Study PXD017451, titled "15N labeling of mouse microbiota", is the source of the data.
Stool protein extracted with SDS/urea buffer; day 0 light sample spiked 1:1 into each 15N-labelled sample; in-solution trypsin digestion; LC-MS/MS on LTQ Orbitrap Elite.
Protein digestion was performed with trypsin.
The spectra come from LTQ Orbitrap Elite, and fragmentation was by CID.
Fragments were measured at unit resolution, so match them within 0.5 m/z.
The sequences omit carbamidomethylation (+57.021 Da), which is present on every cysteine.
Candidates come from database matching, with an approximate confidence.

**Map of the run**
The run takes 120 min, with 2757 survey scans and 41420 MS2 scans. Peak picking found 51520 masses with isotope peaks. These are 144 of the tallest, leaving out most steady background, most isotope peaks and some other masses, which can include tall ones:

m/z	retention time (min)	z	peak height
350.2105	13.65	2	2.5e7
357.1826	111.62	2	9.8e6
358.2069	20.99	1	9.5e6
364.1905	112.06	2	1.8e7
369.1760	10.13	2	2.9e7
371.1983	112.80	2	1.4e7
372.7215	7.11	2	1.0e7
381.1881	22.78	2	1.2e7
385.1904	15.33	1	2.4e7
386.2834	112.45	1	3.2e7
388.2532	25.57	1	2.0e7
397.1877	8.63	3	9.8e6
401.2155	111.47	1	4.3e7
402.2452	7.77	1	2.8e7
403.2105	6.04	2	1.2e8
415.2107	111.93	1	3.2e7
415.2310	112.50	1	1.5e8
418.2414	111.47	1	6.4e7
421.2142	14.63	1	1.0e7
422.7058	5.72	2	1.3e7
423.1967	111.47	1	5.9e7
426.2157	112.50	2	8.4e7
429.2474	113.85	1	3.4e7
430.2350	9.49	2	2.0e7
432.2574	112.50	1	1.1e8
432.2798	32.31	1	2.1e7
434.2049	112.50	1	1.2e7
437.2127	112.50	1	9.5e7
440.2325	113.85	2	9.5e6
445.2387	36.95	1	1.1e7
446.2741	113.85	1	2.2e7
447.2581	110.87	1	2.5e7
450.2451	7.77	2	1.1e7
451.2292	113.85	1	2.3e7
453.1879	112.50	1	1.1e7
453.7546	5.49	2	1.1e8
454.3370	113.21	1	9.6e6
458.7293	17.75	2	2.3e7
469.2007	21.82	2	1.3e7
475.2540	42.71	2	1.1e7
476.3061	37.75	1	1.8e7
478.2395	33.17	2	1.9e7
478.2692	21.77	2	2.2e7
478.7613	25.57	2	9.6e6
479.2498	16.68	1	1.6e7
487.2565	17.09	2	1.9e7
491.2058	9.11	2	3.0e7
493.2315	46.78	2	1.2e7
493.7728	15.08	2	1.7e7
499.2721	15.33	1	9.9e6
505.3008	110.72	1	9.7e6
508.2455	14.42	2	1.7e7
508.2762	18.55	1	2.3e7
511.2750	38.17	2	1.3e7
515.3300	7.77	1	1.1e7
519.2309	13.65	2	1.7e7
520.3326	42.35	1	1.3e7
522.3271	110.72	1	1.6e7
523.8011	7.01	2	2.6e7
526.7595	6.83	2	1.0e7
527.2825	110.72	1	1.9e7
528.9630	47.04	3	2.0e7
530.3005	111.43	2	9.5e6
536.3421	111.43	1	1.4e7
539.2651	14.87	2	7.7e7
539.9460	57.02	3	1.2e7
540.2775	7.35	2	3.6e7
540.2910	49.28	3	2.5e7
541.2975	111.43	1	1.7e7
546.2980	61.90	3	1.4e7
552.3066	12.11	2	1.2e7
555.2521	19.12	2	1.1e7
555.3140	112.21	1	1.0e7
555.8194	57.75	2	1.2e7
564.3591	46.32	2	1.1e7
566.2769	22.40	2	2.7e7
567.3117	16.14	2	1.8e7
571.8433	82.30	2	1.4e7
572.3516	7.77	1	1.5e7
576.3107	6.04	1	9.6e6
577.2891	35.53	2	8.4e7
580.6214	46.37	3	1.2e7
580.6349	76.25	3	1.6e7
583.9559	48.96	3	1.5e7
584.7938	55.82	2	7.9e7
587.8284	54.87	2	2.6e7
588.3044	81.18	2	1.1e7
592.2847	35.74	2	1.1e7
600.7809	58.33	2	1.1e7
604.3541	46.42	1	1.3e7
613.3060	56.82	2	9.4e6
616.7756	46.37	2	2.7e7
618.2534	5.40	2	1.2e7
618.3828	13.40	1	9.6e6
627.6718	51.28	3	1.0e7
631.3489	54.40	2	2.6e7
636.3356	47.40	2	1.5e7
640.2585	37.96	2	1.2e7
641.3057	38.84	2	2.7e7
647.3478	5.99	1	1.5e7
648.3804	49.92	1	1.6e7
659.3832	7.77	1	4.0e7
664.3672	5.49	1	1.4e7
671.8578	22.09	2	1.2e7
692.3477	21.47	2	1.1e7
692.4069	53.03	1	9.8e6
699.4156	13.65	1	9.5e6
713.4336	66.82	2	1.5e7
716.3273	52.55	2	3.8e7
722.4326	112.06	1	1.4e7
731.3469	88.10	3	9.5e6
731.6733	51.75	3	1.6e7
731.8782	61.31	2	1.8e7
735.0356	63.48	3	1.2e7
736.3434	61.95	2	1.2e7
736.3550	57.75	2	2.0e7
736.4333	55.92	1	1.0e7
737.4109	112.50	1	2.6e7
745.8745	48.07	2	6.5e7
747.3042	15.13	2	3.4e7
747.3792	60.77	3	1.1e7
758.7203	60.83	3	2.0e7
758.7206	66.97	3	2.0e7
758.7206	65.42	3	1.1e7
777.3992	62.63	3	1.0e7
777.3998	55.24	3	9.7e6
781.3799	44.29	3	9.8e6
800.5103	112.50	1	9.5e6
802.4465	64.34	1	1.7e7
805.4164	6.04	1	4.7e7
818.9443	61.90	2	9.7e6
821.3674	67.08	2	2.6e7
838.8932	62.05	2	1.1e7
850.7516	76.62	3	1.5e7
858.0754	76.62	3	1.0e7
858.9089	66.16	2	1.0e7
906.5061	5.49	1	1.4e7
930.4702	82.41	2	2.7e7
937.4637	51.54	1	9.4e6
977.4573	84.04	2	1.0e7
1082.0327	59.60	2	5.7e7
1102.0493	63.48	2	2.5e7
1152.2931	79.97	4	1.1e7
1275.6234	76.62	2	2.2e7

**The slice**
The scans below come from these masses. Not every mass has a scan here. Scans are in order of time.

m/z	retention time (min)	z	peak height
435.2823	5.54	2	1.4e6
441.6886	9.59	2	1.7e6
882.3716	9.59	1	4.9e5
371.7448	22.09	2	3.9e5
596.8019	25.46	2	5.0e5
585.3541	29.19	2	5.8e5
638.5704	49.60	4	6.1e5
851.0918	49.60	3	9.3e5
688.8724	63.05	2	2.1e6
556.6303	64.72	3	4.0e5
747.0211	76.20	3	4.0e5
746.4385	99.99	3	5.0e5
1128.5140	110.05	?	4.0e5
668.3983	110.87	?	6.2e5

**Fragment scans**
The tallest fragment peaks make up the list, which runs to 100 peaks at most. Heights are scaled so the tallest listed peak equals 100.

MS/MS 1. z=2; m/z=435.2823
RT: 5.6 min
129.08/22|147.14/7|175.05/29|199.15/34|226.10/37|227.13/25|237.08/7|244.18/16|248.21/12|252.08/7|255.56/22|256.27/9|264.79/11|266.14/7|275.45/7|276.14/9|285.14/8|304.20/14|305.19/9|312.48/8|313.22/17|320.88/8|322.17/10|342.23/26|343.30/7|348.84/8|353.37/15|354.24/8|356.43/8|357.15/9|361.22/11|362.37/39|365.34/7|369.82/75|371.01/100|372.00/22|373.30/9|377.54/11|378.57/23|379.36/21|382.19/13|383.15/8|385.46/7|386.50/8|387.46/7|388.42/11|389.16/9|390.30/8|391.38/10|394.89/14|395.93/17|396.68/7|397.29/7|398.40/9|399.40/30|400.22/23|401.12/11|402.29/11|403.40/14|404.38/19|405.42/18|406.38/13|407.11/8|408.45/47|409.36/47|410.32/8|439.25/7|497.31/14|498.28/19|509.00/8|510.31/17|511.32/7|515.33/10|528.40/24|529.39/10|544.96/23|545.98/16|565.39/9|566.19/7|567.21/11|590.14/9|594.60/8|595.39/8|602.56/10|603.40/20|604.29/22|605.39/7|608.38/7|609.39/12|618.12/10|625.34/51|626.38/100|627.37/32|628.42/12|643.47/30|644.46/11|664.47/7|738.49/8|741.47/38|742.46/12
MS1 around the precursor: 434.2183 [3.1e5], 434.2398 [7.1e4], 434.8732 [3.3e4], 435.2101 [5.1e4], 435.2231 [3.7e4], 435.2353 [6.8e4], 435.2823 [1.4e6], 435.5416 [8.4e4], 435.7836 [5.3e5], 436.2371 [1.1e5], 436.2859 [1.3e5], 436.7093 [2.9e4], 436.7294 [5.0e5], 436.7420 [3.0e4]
Peptide matches: {"LLDRKPK": "85%"}
Explained peaks: 129.08 [y1-H2O], 147.14 [y1], 199.15 [a2], 226.10 [y2-H2O], 244.18 [y2], 342.23 [b3], 362.37 [b6 2+], 498.28 [b4], 528.40 [y4], 529.39 [y4 13C], 608.38 [b5-H2O], 609.39 [b5-NH3], 626.38 [b5], 627.37 [b5 13C], 643.47 [y5], 644.46 [y5 13C], 738.49 [y6-H2O]

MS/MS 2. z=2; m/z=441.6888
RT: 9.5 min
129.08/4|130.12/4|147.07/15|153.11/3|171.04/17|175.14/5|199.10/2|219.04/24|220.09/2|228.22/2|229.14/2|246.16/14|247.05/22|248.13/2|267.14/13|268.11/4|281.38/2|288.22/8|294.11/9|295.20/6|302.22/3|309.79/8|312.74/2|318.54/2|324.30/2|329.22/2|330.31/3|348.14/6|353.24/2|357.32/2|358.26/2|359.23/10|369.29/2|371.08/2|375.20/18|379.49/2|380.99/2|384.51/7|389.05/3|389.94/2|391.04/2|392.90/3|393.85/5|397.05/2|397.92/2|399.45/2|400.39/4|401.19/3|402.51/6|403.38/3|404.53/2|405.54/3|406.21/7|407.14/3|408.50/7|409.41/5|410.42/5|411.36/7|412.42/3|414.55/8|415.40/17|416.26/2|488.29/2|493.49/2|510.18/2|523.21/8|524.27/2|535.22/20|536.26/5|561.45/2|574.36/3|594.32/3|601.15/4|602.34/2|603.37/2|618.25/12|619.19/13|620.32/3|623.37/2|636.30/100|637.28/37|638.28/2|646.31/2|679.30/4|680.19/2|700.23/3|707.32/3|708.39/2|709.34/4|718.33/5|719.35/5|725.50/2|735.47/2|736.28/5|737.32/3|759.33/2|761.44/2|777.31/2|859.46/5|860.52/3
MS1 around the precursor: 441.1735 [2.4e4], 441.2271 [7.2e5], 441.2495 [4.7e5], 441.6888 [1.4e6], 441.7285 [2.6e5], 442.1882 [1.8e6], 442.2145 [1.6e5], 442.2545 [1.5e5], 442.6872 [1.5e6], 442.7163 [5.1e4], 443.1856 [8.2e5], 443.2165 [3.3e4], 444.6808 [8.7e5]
Peptide matches: {"DMTCEVK": "98%"}
Explained peaks: 129.08 [y1-H2O], 147.07 [y1], 219.04 [a2], 246.16 [y2], 247.05 [b2], 348.14 [b3], 375.20 [y3], 535.22 [y4], 536.26 [y4 13C], 618.25 [y5-H2O], 619.19 [b5-H2O], 620.32 [b5-H2O 13C], 636.30 [y5], 637.28 [y5 13C], 718.33 [b6-H2O], 736.28 [b6]

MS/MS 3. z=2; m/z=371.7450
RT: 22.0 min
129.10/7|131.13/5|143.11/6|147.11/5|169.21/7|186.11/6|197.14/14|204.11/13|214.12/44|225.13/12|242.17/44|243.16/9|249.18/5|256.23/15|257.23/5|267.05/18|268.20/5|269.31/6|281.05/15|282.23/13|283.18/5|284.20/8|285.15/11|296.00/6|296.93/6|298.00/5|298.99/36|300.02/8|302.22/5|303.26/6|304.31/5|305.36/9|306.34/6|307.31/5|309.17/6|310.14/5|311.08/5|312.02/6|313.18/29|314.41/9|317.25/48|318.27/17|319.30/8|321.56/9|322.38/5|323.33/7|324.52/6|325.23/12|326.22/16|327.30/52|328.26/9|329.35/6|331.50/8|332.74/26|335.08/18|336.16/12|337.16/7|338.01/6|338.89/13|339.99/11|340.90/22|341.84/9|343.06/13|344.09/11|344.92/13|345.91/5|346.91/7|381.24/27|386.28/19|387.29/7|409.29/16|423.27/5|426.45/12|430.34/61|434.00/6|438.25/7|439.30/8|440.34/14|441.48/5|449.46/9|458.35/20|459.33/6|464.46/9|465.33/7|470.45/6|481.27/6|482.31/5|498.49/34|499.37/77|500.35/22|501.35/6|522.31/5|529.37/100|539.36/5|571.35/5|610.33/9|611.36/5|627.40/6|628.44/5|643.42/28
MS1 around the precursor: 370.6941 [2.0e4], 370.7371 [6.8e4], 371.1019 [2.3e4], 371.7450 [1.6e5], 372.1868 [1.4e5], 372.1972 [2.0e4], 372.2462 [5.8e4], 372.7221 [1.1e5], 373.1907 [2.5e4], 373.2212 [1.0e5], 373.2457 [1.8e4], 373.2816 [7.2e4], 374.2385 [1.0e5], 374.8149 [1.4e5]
Peptide matches: {"VNVIIGK": "98%"}
Explained peaks: 129.10 [y1-H2O], 147.11 [y1], 197.14 [b2-NH3], 204.11 [y2], 214.12 [b2], 285.15 [a3], 313.18 [b3], 317.25 [y3], 409.29 [b4-NH3], 430.34 [y4], 522.31 [b5-NH3], 529.37 [y5], 539.36 [b5], 643.42 [y6]

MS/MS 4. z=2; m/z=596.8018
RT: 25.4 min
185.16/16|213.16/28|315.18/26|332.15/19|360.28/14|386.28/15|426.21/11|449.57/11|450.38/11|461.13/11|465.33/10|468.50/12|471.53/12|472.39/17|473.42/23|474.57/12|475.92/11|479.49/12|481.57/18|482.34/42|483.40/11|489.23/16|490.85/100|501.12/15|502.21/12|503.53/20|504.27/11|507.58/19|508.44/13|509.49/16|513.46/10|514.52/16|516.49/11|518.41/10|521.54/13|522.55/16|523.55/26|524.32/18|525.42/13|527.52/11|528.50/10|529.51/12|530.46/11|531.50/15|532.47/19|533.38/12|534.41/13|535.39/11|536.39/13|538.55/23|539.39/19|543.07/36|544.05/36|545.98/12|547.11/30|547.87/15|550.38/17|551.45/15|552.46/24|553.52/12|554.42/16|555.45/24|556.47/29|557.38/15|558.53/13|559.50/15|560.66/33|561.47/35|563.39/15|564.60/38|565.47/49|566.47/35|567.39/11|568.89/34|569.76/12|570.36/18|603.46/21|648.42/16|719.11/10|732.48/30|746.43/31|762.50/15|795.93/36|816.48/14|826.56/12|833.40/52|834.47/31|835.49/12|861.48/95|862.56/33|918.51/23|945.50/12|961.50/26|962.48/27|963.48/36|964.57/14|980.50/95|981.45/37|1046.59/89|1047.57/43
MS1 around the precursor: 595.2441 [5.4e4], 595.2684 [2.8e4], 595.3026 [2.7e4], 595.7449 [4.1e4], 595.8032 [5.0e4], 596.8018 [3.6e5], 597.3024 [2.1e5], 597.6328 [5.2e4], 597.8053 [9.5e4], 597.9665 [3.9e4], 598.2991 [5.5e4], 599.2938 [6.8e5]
Peptide matches: {"VLFSREEGQQ": "99%"}
Explained peaks: 185.16 [a2], 213.16 [b2], 315.18 [y3-NH3], 332.15 [y3], 360.28 [b3], 461.13 [y4], 490.85 [y8 2+], 603.46 [b5], 732.48 [b6], 746.43 [y6], 833.40 [y7], 834.47 [y7 13C], 861.48 [b7], 862.56 [b7 13C], 918.51 [b8], 962.48 [y8-H2O], 980.50 [y8], 981.45 [y8 13C], 1046.59 [b9], 1047.57 [b9 13C]

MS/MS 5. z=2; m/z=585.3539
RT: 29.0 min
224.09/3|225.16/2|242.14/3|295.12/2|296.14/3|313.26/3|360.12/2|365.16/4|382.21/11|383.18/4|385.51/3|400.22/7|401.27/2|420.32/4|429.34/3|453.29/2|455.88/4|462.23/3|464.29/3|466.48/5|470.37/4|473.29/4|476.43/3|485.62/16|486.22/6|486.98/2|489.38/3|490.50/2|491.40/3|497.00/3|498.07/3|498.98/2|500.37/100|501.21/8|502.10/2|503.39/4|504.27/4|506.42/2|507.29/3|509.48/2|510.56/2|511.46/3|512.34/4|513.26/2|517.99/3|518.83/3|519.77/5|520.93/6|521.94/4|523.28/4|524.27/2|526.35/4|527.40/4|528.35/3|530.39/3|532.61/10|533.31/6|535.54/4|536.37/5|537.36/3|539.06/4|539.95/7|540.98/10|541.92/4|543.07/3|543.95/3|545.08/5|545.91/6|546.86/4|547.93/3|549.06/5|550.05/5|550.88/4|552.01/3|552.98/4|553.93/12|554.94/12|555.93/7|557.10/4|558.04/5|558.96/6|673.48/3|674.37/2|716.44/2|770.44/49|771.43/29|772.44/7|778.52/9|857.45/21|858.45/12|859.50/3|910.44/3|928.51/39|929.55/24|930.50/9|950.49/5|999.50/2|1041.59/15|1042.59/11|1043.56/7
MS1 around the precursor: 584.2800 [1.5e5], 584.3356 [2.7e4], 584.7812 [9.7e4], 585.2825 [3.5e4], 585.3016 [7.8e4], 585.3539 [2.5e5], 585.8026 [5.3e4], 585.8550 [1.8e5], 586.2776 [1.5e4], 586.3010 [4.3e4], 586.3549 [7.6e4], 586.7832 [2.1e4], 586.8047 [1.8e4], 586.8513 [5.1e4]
Peptide matches: {"KLASPVTLNAR": "99%"}
Explained peaks: 224.09 [b2-H2O], 242.14 [b2], 295.12 [b3-H2O], 296.14 [b3-NH3], 313.26 [b3], 360.12 [y3], 382.21 [b4-H2O], 400.22 [b4], 401.27 [b4 13C], 473.29 [y4], 673.48 [y6], 770.44 [y7], 771.43 [y7 13C], 857.45 [y8], 858.45 [y8 13C], 928.51 [y9], 929.55 [y9 13C], 1041.59 [y10], 1042.59 [y10 13C]

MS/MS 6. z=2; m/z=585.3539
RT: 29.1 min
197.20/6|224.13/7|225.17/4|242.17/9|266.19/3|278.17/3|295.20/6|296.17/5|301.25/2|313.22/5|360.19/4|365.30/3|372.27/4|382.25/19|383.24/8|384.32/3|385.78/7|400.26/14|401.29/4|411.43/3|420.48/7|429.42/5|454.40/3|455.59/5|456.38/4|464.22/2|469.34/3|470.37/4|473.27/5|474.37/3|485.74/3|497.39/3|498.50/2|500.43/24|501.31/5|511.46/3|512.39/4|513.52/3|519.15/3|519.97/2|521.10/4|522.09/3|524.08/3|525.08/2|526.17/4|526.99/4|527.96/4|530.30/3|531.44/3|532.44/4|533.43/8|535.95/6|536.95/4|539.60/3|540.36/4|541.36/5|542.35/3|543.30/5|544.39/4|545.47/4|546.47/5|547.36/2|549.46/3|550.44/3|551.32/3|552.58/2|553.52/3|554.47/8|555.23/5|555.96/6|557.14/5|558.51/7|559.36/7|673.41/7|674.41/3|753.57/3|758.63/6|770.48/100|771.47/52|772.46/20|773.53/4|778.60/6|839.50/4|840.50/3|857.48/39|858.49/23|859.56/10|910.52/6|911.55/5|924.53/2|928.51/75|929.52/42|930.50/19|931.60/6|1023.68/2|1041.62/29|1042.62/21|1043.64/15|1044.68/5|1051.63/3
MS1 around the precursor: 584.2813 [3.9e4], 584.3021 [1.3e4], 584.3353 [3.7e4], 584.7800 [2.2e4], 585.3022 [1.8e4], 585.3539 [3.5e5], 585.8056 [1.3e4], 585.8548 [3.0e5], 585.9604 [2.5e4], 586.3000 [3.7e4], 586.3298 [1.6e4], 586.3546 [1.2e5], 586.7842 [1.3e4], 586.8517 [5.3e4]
Same precursor as scan 5 and at about the same time. Recurring here: that scan's b4, y3, y4, y6, y7, y8, y9 and y10.
Peptide matches: {"KLASPVTLNAR": "99%"}
Explained peaks: 224.13 [b2-H2O], 242.17 [b2], 295.20 [b3-H2O], 313.22 [b3], 360.19 [y3], 372.27 [a4], 382.25 [b4-H2O], 400.26 [b4], 401.29 [b4 13C], 473.27 [y4], 497.39 [b5], 673.41 [y6], 674.41 [y6 13C], 770.48 [y7], 771.47 [y7 13C], 839.50 [y8-H2O], 857.48 [y8], 858.49 [y8 13C], 910.52 [y9-H2O], 924.53 [b9], 928.51 [y9], 929.52 [y9 13C], 1041.62 [y10], 1042.62 [y10 13C]

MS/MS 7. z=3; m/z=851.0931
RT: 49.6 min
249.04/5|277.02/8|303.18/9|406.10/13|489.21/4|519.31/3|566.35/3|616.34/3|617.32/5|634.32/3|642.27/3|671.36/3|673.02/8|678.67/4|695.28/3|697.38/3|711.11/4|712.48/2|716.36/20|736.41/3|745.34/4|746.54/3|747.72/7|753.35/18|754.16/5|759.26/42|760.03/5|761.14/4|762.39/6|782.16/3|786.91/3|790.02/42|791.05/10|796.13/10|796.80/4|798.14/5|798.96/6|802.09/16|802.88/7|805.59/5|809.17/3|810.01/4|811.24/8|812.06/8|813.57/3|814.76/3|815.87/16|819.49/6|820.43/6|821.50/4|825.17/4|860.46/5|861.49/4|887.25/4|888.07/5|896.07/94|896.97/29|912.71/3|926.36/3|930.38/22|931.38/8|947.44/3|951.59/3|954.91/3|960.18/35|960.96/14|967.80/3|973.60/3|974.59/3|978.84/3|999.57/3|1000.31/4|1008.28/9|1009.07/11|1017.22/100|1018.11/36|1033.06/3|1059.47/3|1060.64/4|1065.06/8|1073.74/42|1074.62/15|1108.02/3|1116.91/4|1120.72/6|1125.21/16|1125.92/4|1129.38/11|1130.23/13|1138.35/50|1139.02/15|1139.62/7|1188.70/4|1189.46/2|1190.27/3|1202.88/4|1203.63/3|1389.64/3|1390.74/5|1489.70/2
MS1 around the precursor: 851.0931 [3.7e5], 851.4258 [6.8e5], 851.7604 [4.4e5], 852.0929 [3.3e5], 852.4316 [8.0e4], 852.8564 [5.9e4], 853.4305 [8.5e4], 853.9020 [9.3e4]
Peptide matches: {"FEEINKVLFSREEGQQQGEQR": "99%"}
Explained peaks: 249.04 [a2], 277.02 [b2], 303.18 [y2], 406.10 [b3], 489.21 [y4], 519.31 [b4], 617.32 [y5], 716.36 [y12 2+ or y18 3+], 745.34 [y6], 753.35 [y19-H2O 3+ or y19-NH3 3+], 759.26 [y19 3+], 790.02 [y13 2+], 796.13 [y20-H2O 3+], 860.46 [b7], 896.07 [y15 2+], 930.38 [y8], 931.38 [y8 13C], 960.18 [y16 2+], 973.60 [b8], 1008.28 [y17-H2O 2+ or y17-NH3 2+], 1017.22 [y17 2+], 1059.47 [y9], 1060.64 [b18 2+], 1073.74 [y18 2+], 1125.21 [b19 2+], 1129.38 [y19-H2O 2+ or y19-NH3 2+], 1138.35 [y19 2+]

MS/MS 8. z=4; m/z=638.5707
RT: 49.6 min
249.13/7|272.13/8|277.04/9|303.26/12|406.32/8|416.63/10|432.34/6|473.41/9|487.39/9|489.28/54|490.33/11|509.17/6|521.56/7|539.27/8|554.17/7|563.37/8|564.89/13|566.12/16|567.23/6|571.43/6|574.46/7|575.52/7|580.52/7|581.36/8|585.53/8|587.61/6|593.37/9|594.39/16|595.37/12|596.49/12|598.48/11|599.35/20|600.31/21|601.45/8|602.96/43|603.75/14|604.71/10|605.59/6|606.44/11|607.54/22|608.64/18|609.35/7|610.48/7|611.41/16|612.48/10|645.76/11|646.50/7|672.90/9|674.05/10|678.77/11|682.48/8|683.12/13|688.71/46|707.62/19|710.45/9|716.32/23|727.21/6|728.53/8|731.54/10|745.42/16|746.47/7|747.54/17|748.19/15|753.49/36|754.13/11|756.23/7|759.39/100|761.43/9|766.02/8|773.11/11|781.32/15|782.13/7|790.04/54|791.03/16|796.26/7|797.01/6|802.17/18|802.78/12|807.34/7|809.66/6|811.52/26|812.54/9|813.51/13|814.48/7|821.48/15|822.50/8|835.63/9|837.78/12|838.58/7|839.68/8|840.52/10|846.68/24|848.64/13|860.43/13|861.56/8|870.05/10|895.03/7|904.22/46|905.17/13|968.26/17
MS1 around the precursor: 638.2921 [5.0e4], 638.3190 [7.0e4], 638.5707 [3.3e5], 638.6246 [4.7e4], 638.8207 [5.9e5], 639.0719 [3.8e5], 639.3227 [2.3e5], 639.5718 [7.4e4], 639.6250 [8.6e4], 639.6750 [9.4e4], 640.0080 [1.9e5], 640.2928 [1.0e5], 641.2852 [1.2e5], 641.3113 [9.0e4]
Same neutral mass as scan 7, at another charge and at about the same time. Recurring here: that scan's b2, b3, b7, y2, y4, y6, y13 2+ and y19 3+.
Peptide matches: {"FEEINKVLFSREEGQQQGEQR": "99%"}
Explained peaks: 249.13 [a2], 277.04 [b2], 303.26 [y2], 406.32 [b3], 432.34 [y3], 487.39 [b8 2+], 489.28 [y4], 490.33 [y4 13C], 600.31 [y5-NH3], 601.45 [y5-NH3 13C], 602.96 [b15 3+], 672.90 [y11 2+], 682.48 [b11 2+], 688.71 [b17 3+], 716.32 [y12 2+ or y18 3+], 745.42 [y6], 746.47 [y6 13C], 759.39 [y19 3+], 761.43 [b6], 790.04 [y13 2+], 811.52 [b13 2+], 846.68 [y14 2+], 860.43 [b7], 861.56 [b7 13C], 904.22 [b15 2+], 968.26 [b16 2+]

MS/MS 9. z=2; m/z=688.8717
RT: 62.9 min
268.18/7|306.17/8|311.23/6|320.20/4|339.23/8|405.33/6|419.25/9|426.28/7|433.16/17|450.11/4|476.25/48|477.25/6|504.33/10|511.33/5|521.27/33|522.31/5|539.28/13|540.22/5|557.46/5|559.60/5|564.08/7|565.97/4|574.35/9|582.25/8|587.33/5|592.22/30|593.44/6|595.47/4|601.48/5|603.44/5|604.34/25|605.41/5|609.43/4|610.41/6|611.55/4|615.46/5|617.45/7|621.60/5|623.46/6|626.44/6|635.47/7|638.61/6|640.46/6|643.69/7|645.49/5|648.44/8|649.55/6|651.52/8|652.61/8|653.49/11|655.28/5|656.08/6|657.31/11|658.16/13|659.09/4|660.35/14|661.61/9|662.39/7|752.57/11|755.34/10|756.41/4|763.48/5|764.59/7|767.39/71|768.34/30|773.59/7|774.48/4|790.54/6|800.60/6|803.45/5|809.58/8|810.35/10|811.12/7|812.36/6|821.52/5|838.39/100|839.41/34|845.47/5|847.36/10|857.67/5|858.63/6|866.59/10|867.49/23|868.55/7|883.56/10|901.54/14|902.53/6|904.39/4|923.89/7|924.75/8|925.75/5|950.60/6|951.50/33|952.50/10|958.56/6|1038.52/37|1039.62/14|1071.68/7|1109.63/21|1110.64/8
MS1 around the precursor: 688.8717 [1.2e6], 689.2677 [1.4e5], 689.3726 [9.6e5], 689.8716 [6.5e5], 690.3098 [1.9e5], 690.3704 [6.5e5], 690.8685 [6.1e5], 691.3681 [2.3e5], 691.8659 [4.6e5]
Peptide matches: {"GPIASIAYQGLMR": "99%"}
Explained peaks: 268.18 [b3], 306.17 [y2], 311.23 [a4], 339.23 [b4], 419.25 [y3], 426.28 [b5], 476.25 [y4], 477.25 [y4 13C], 521.27 [b6-H2O], 522.31 [b6-H2O 13C], 539.28 [b6], 540.22 [b6 13C], 587.33 [y5-NH3], 604.34 [y5], 605.41 [y5 13C], 610.41 [b7], 651.52 [y12-H2O 2+], 660.35 [y12 2+], 755.34 [b8-H2O], 756.41 [b8-H2O 13C], 767.39 [y6], 768.34 [y6 13C], 838.39 [y7], 839.41 [y7 13C], 883.56 [b9-H2O], 901.54 [b9], 902.53 [b9 13C], 951.50 [y8], 952.50 [y8 13C], 958.56 [b10], 1038.52 [y9], 1039.62 [y9 13C], 1071.68 [b11], 1109.63 [y10], 1110.64 [y10 13C]

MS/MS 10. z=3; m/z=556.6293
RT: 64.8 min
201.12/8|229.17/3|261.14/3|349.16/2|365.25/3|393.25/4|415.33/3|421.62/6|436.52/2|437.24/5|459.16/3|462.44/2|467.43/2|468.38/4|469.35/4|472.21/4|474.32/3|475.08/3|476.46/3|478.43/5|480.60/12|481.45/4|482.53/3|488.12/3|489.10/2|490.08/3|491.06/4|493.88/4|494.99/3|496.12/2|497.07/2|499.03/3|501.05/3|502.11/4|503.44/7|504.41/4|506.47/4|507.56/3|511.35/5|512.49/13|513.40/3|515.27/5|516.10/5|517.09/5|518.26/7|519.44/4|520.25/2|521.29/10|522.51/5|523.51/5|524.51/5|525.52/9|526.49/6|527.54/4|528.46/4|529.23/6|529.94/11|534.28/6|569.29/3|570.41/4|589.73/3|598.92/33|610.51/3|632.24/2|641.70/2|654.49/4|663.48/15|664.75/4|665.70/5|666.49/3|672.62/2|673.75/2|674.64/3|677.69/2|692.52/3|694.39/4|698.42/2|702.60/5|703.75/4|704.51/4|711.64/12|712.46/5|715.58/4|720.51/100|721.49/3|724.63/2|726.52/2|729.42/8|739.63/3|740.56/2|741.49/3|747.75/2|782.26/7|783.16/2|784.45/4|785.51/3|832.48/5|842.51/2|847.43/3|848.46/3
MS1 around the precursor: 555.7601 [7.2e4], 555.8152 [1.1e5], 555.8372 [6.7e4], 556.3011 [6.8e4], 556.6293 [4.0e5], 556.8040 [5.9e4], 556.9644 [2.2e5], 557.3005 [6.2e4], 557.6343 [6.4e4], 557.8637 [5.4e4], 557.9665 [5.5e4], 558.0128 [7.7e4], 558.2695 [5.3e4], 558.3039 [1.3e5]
Peptide matches: {"DINEGALLLPHFNSK": "99%"}
Explained peaks: 201.12 [a2], 229.17 [b2], 472.21 [b4], 480.60 [y13 3+], 529.23 [b5], 598.92 [y11 2+], 663.48 [y12 2+], 711.64 [y13-H2O 2+], 720.51 [y13 2+], 729.42 [y6], 842.51 [y7]

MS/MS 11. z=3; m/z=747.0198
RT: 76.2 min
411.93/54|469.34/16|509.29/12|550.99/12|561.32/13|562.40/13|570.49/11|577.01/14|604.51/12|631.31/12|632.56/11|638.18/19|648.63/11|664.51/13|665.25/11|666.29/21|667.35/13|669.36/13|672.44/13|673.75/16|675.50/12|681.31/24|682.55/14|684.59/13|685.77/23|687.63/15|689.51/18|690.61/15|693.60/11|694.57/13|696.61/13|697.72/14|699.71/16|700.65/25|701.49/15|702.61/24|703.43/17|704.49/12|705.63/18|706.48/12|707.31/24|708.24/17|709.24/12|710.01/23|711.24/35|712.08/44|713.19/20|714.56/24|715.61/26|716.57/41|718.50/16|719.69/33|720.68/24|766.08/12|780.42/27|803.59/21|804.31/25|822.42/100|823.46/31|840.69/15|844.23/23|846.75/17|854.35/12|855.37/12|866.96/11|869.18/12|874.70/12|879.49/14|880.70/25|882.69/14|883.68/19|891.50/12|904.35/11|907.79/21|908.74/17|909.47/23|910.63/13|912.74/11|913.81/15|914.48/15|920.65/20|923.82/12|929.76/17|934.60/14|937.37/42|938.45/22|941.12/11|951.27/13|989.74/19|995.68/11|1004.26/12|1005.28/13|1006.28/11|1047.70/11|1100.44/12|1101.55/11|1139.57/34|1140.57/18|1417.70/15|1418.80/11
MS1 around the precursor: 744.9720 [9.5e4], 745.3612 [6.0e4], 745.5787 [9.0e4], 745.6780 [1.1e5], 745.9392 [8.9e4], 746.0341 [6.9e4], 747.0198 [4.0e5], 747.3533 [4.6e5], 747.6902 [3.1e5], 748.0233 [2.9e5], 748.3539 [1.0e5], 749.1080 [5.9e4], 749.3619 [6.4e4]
Peptide matches: {"IN[Deamidated]GFTFVETEYDPYTNTVK": "75%"}
Explained peaks: 411.93 [y7 2+], 550.99 [y9 2+], 570.49 [b10 2+], 681.31 [b6], 780.42 [b7], 822.42 [y7], 823.46 [y7 13C], 909.47 [b8], 910.63 [b8 13C], 937.37 [y8], 938.45 [y8 13C], 1100.44 [y9], 1139.57 [b10], 1140.57 [b10 13C], 1417.70 [b12], 1418.80 [b12 13C]

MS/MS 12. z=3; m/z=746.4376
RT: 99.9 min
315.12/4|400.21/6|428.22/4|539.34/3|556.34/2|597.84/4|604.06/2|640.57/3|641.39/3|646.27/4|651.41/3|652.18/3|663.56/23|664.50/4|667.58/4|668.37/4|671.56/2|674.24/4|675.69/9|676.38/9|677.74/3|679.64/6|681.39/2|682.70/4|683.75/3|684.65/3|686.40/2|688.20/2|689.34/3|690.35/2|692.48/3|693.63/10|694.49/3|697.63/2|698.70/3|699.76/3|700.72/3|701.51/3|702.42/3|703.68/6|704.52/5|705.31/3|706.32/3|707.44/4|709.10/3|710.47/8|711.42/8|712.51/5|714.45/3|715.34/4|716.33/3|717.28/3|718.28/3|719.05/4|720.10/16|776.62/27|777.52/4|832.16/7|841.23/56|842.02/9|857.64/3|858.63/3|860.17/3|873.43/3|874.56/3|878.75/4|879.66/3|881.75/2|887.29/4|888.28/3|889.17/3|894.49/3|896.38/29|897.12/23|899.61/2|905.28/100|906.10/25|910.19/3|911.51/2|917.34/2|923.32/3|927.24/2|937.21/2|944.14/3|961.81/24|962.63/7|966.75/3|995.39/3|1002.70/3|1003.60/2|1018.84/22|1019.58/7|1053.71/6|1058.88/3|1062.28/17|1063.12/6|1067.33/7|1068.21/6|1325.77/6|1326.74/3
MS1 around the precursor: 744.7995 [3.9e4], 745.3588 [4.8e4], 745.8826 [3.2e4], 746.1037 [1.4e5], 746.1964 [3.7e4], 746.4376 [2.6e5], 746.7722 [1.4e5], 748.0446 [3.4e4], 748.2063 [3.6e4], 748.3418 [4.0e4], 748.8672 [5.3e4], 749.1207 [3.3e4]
Peptide matches: {"ISNIQELLPILEQVVQSGKK at M+1": "99%"}
Explained peaks: 428.22 [b4], 556.34 [b5], 663.56 [y12 2+], 720.10 [y13 2+], 776.62 [y14 2+], 841.23 [y15 2+], 873.43 [y8], 896.38 [y16-H2O 2+ or y16-NH3 2+], 905.28 [y16 2+], 911.51 [b8], 961.81 [y17 2+], 1002.70 [y9], 1018.84 [y18 2+], 1062.28 [y19 2+], 1325.77 [y12], 1326.74 [y12 13C]

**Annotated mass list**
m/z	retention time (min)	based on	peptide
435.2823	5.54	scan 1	LLDRKPK
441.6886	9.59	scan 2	DMTCEVK
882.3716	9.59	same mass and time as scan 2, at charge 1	DMTCEVK
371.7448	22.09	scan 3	VNVIIGK
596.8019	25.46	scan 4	VLFSREEGQQ
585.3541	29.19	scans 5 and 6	KLASPVTLNAR
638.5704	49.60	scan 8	FEEINKVLFSREEGQQQGEQR
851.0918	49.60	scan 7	FEEINKVLFSREEGQQQGEQR
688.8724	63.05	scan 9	GPIASIAYQGLMR
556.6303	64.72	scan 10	DINEGALLLPHFNSK
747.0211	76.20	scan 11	IN[Deamidated]GFTFVETEYDPYTNTVK (uncertain)
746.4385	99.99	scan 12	ISNIQELLPILEQVVQSGKK at M+1
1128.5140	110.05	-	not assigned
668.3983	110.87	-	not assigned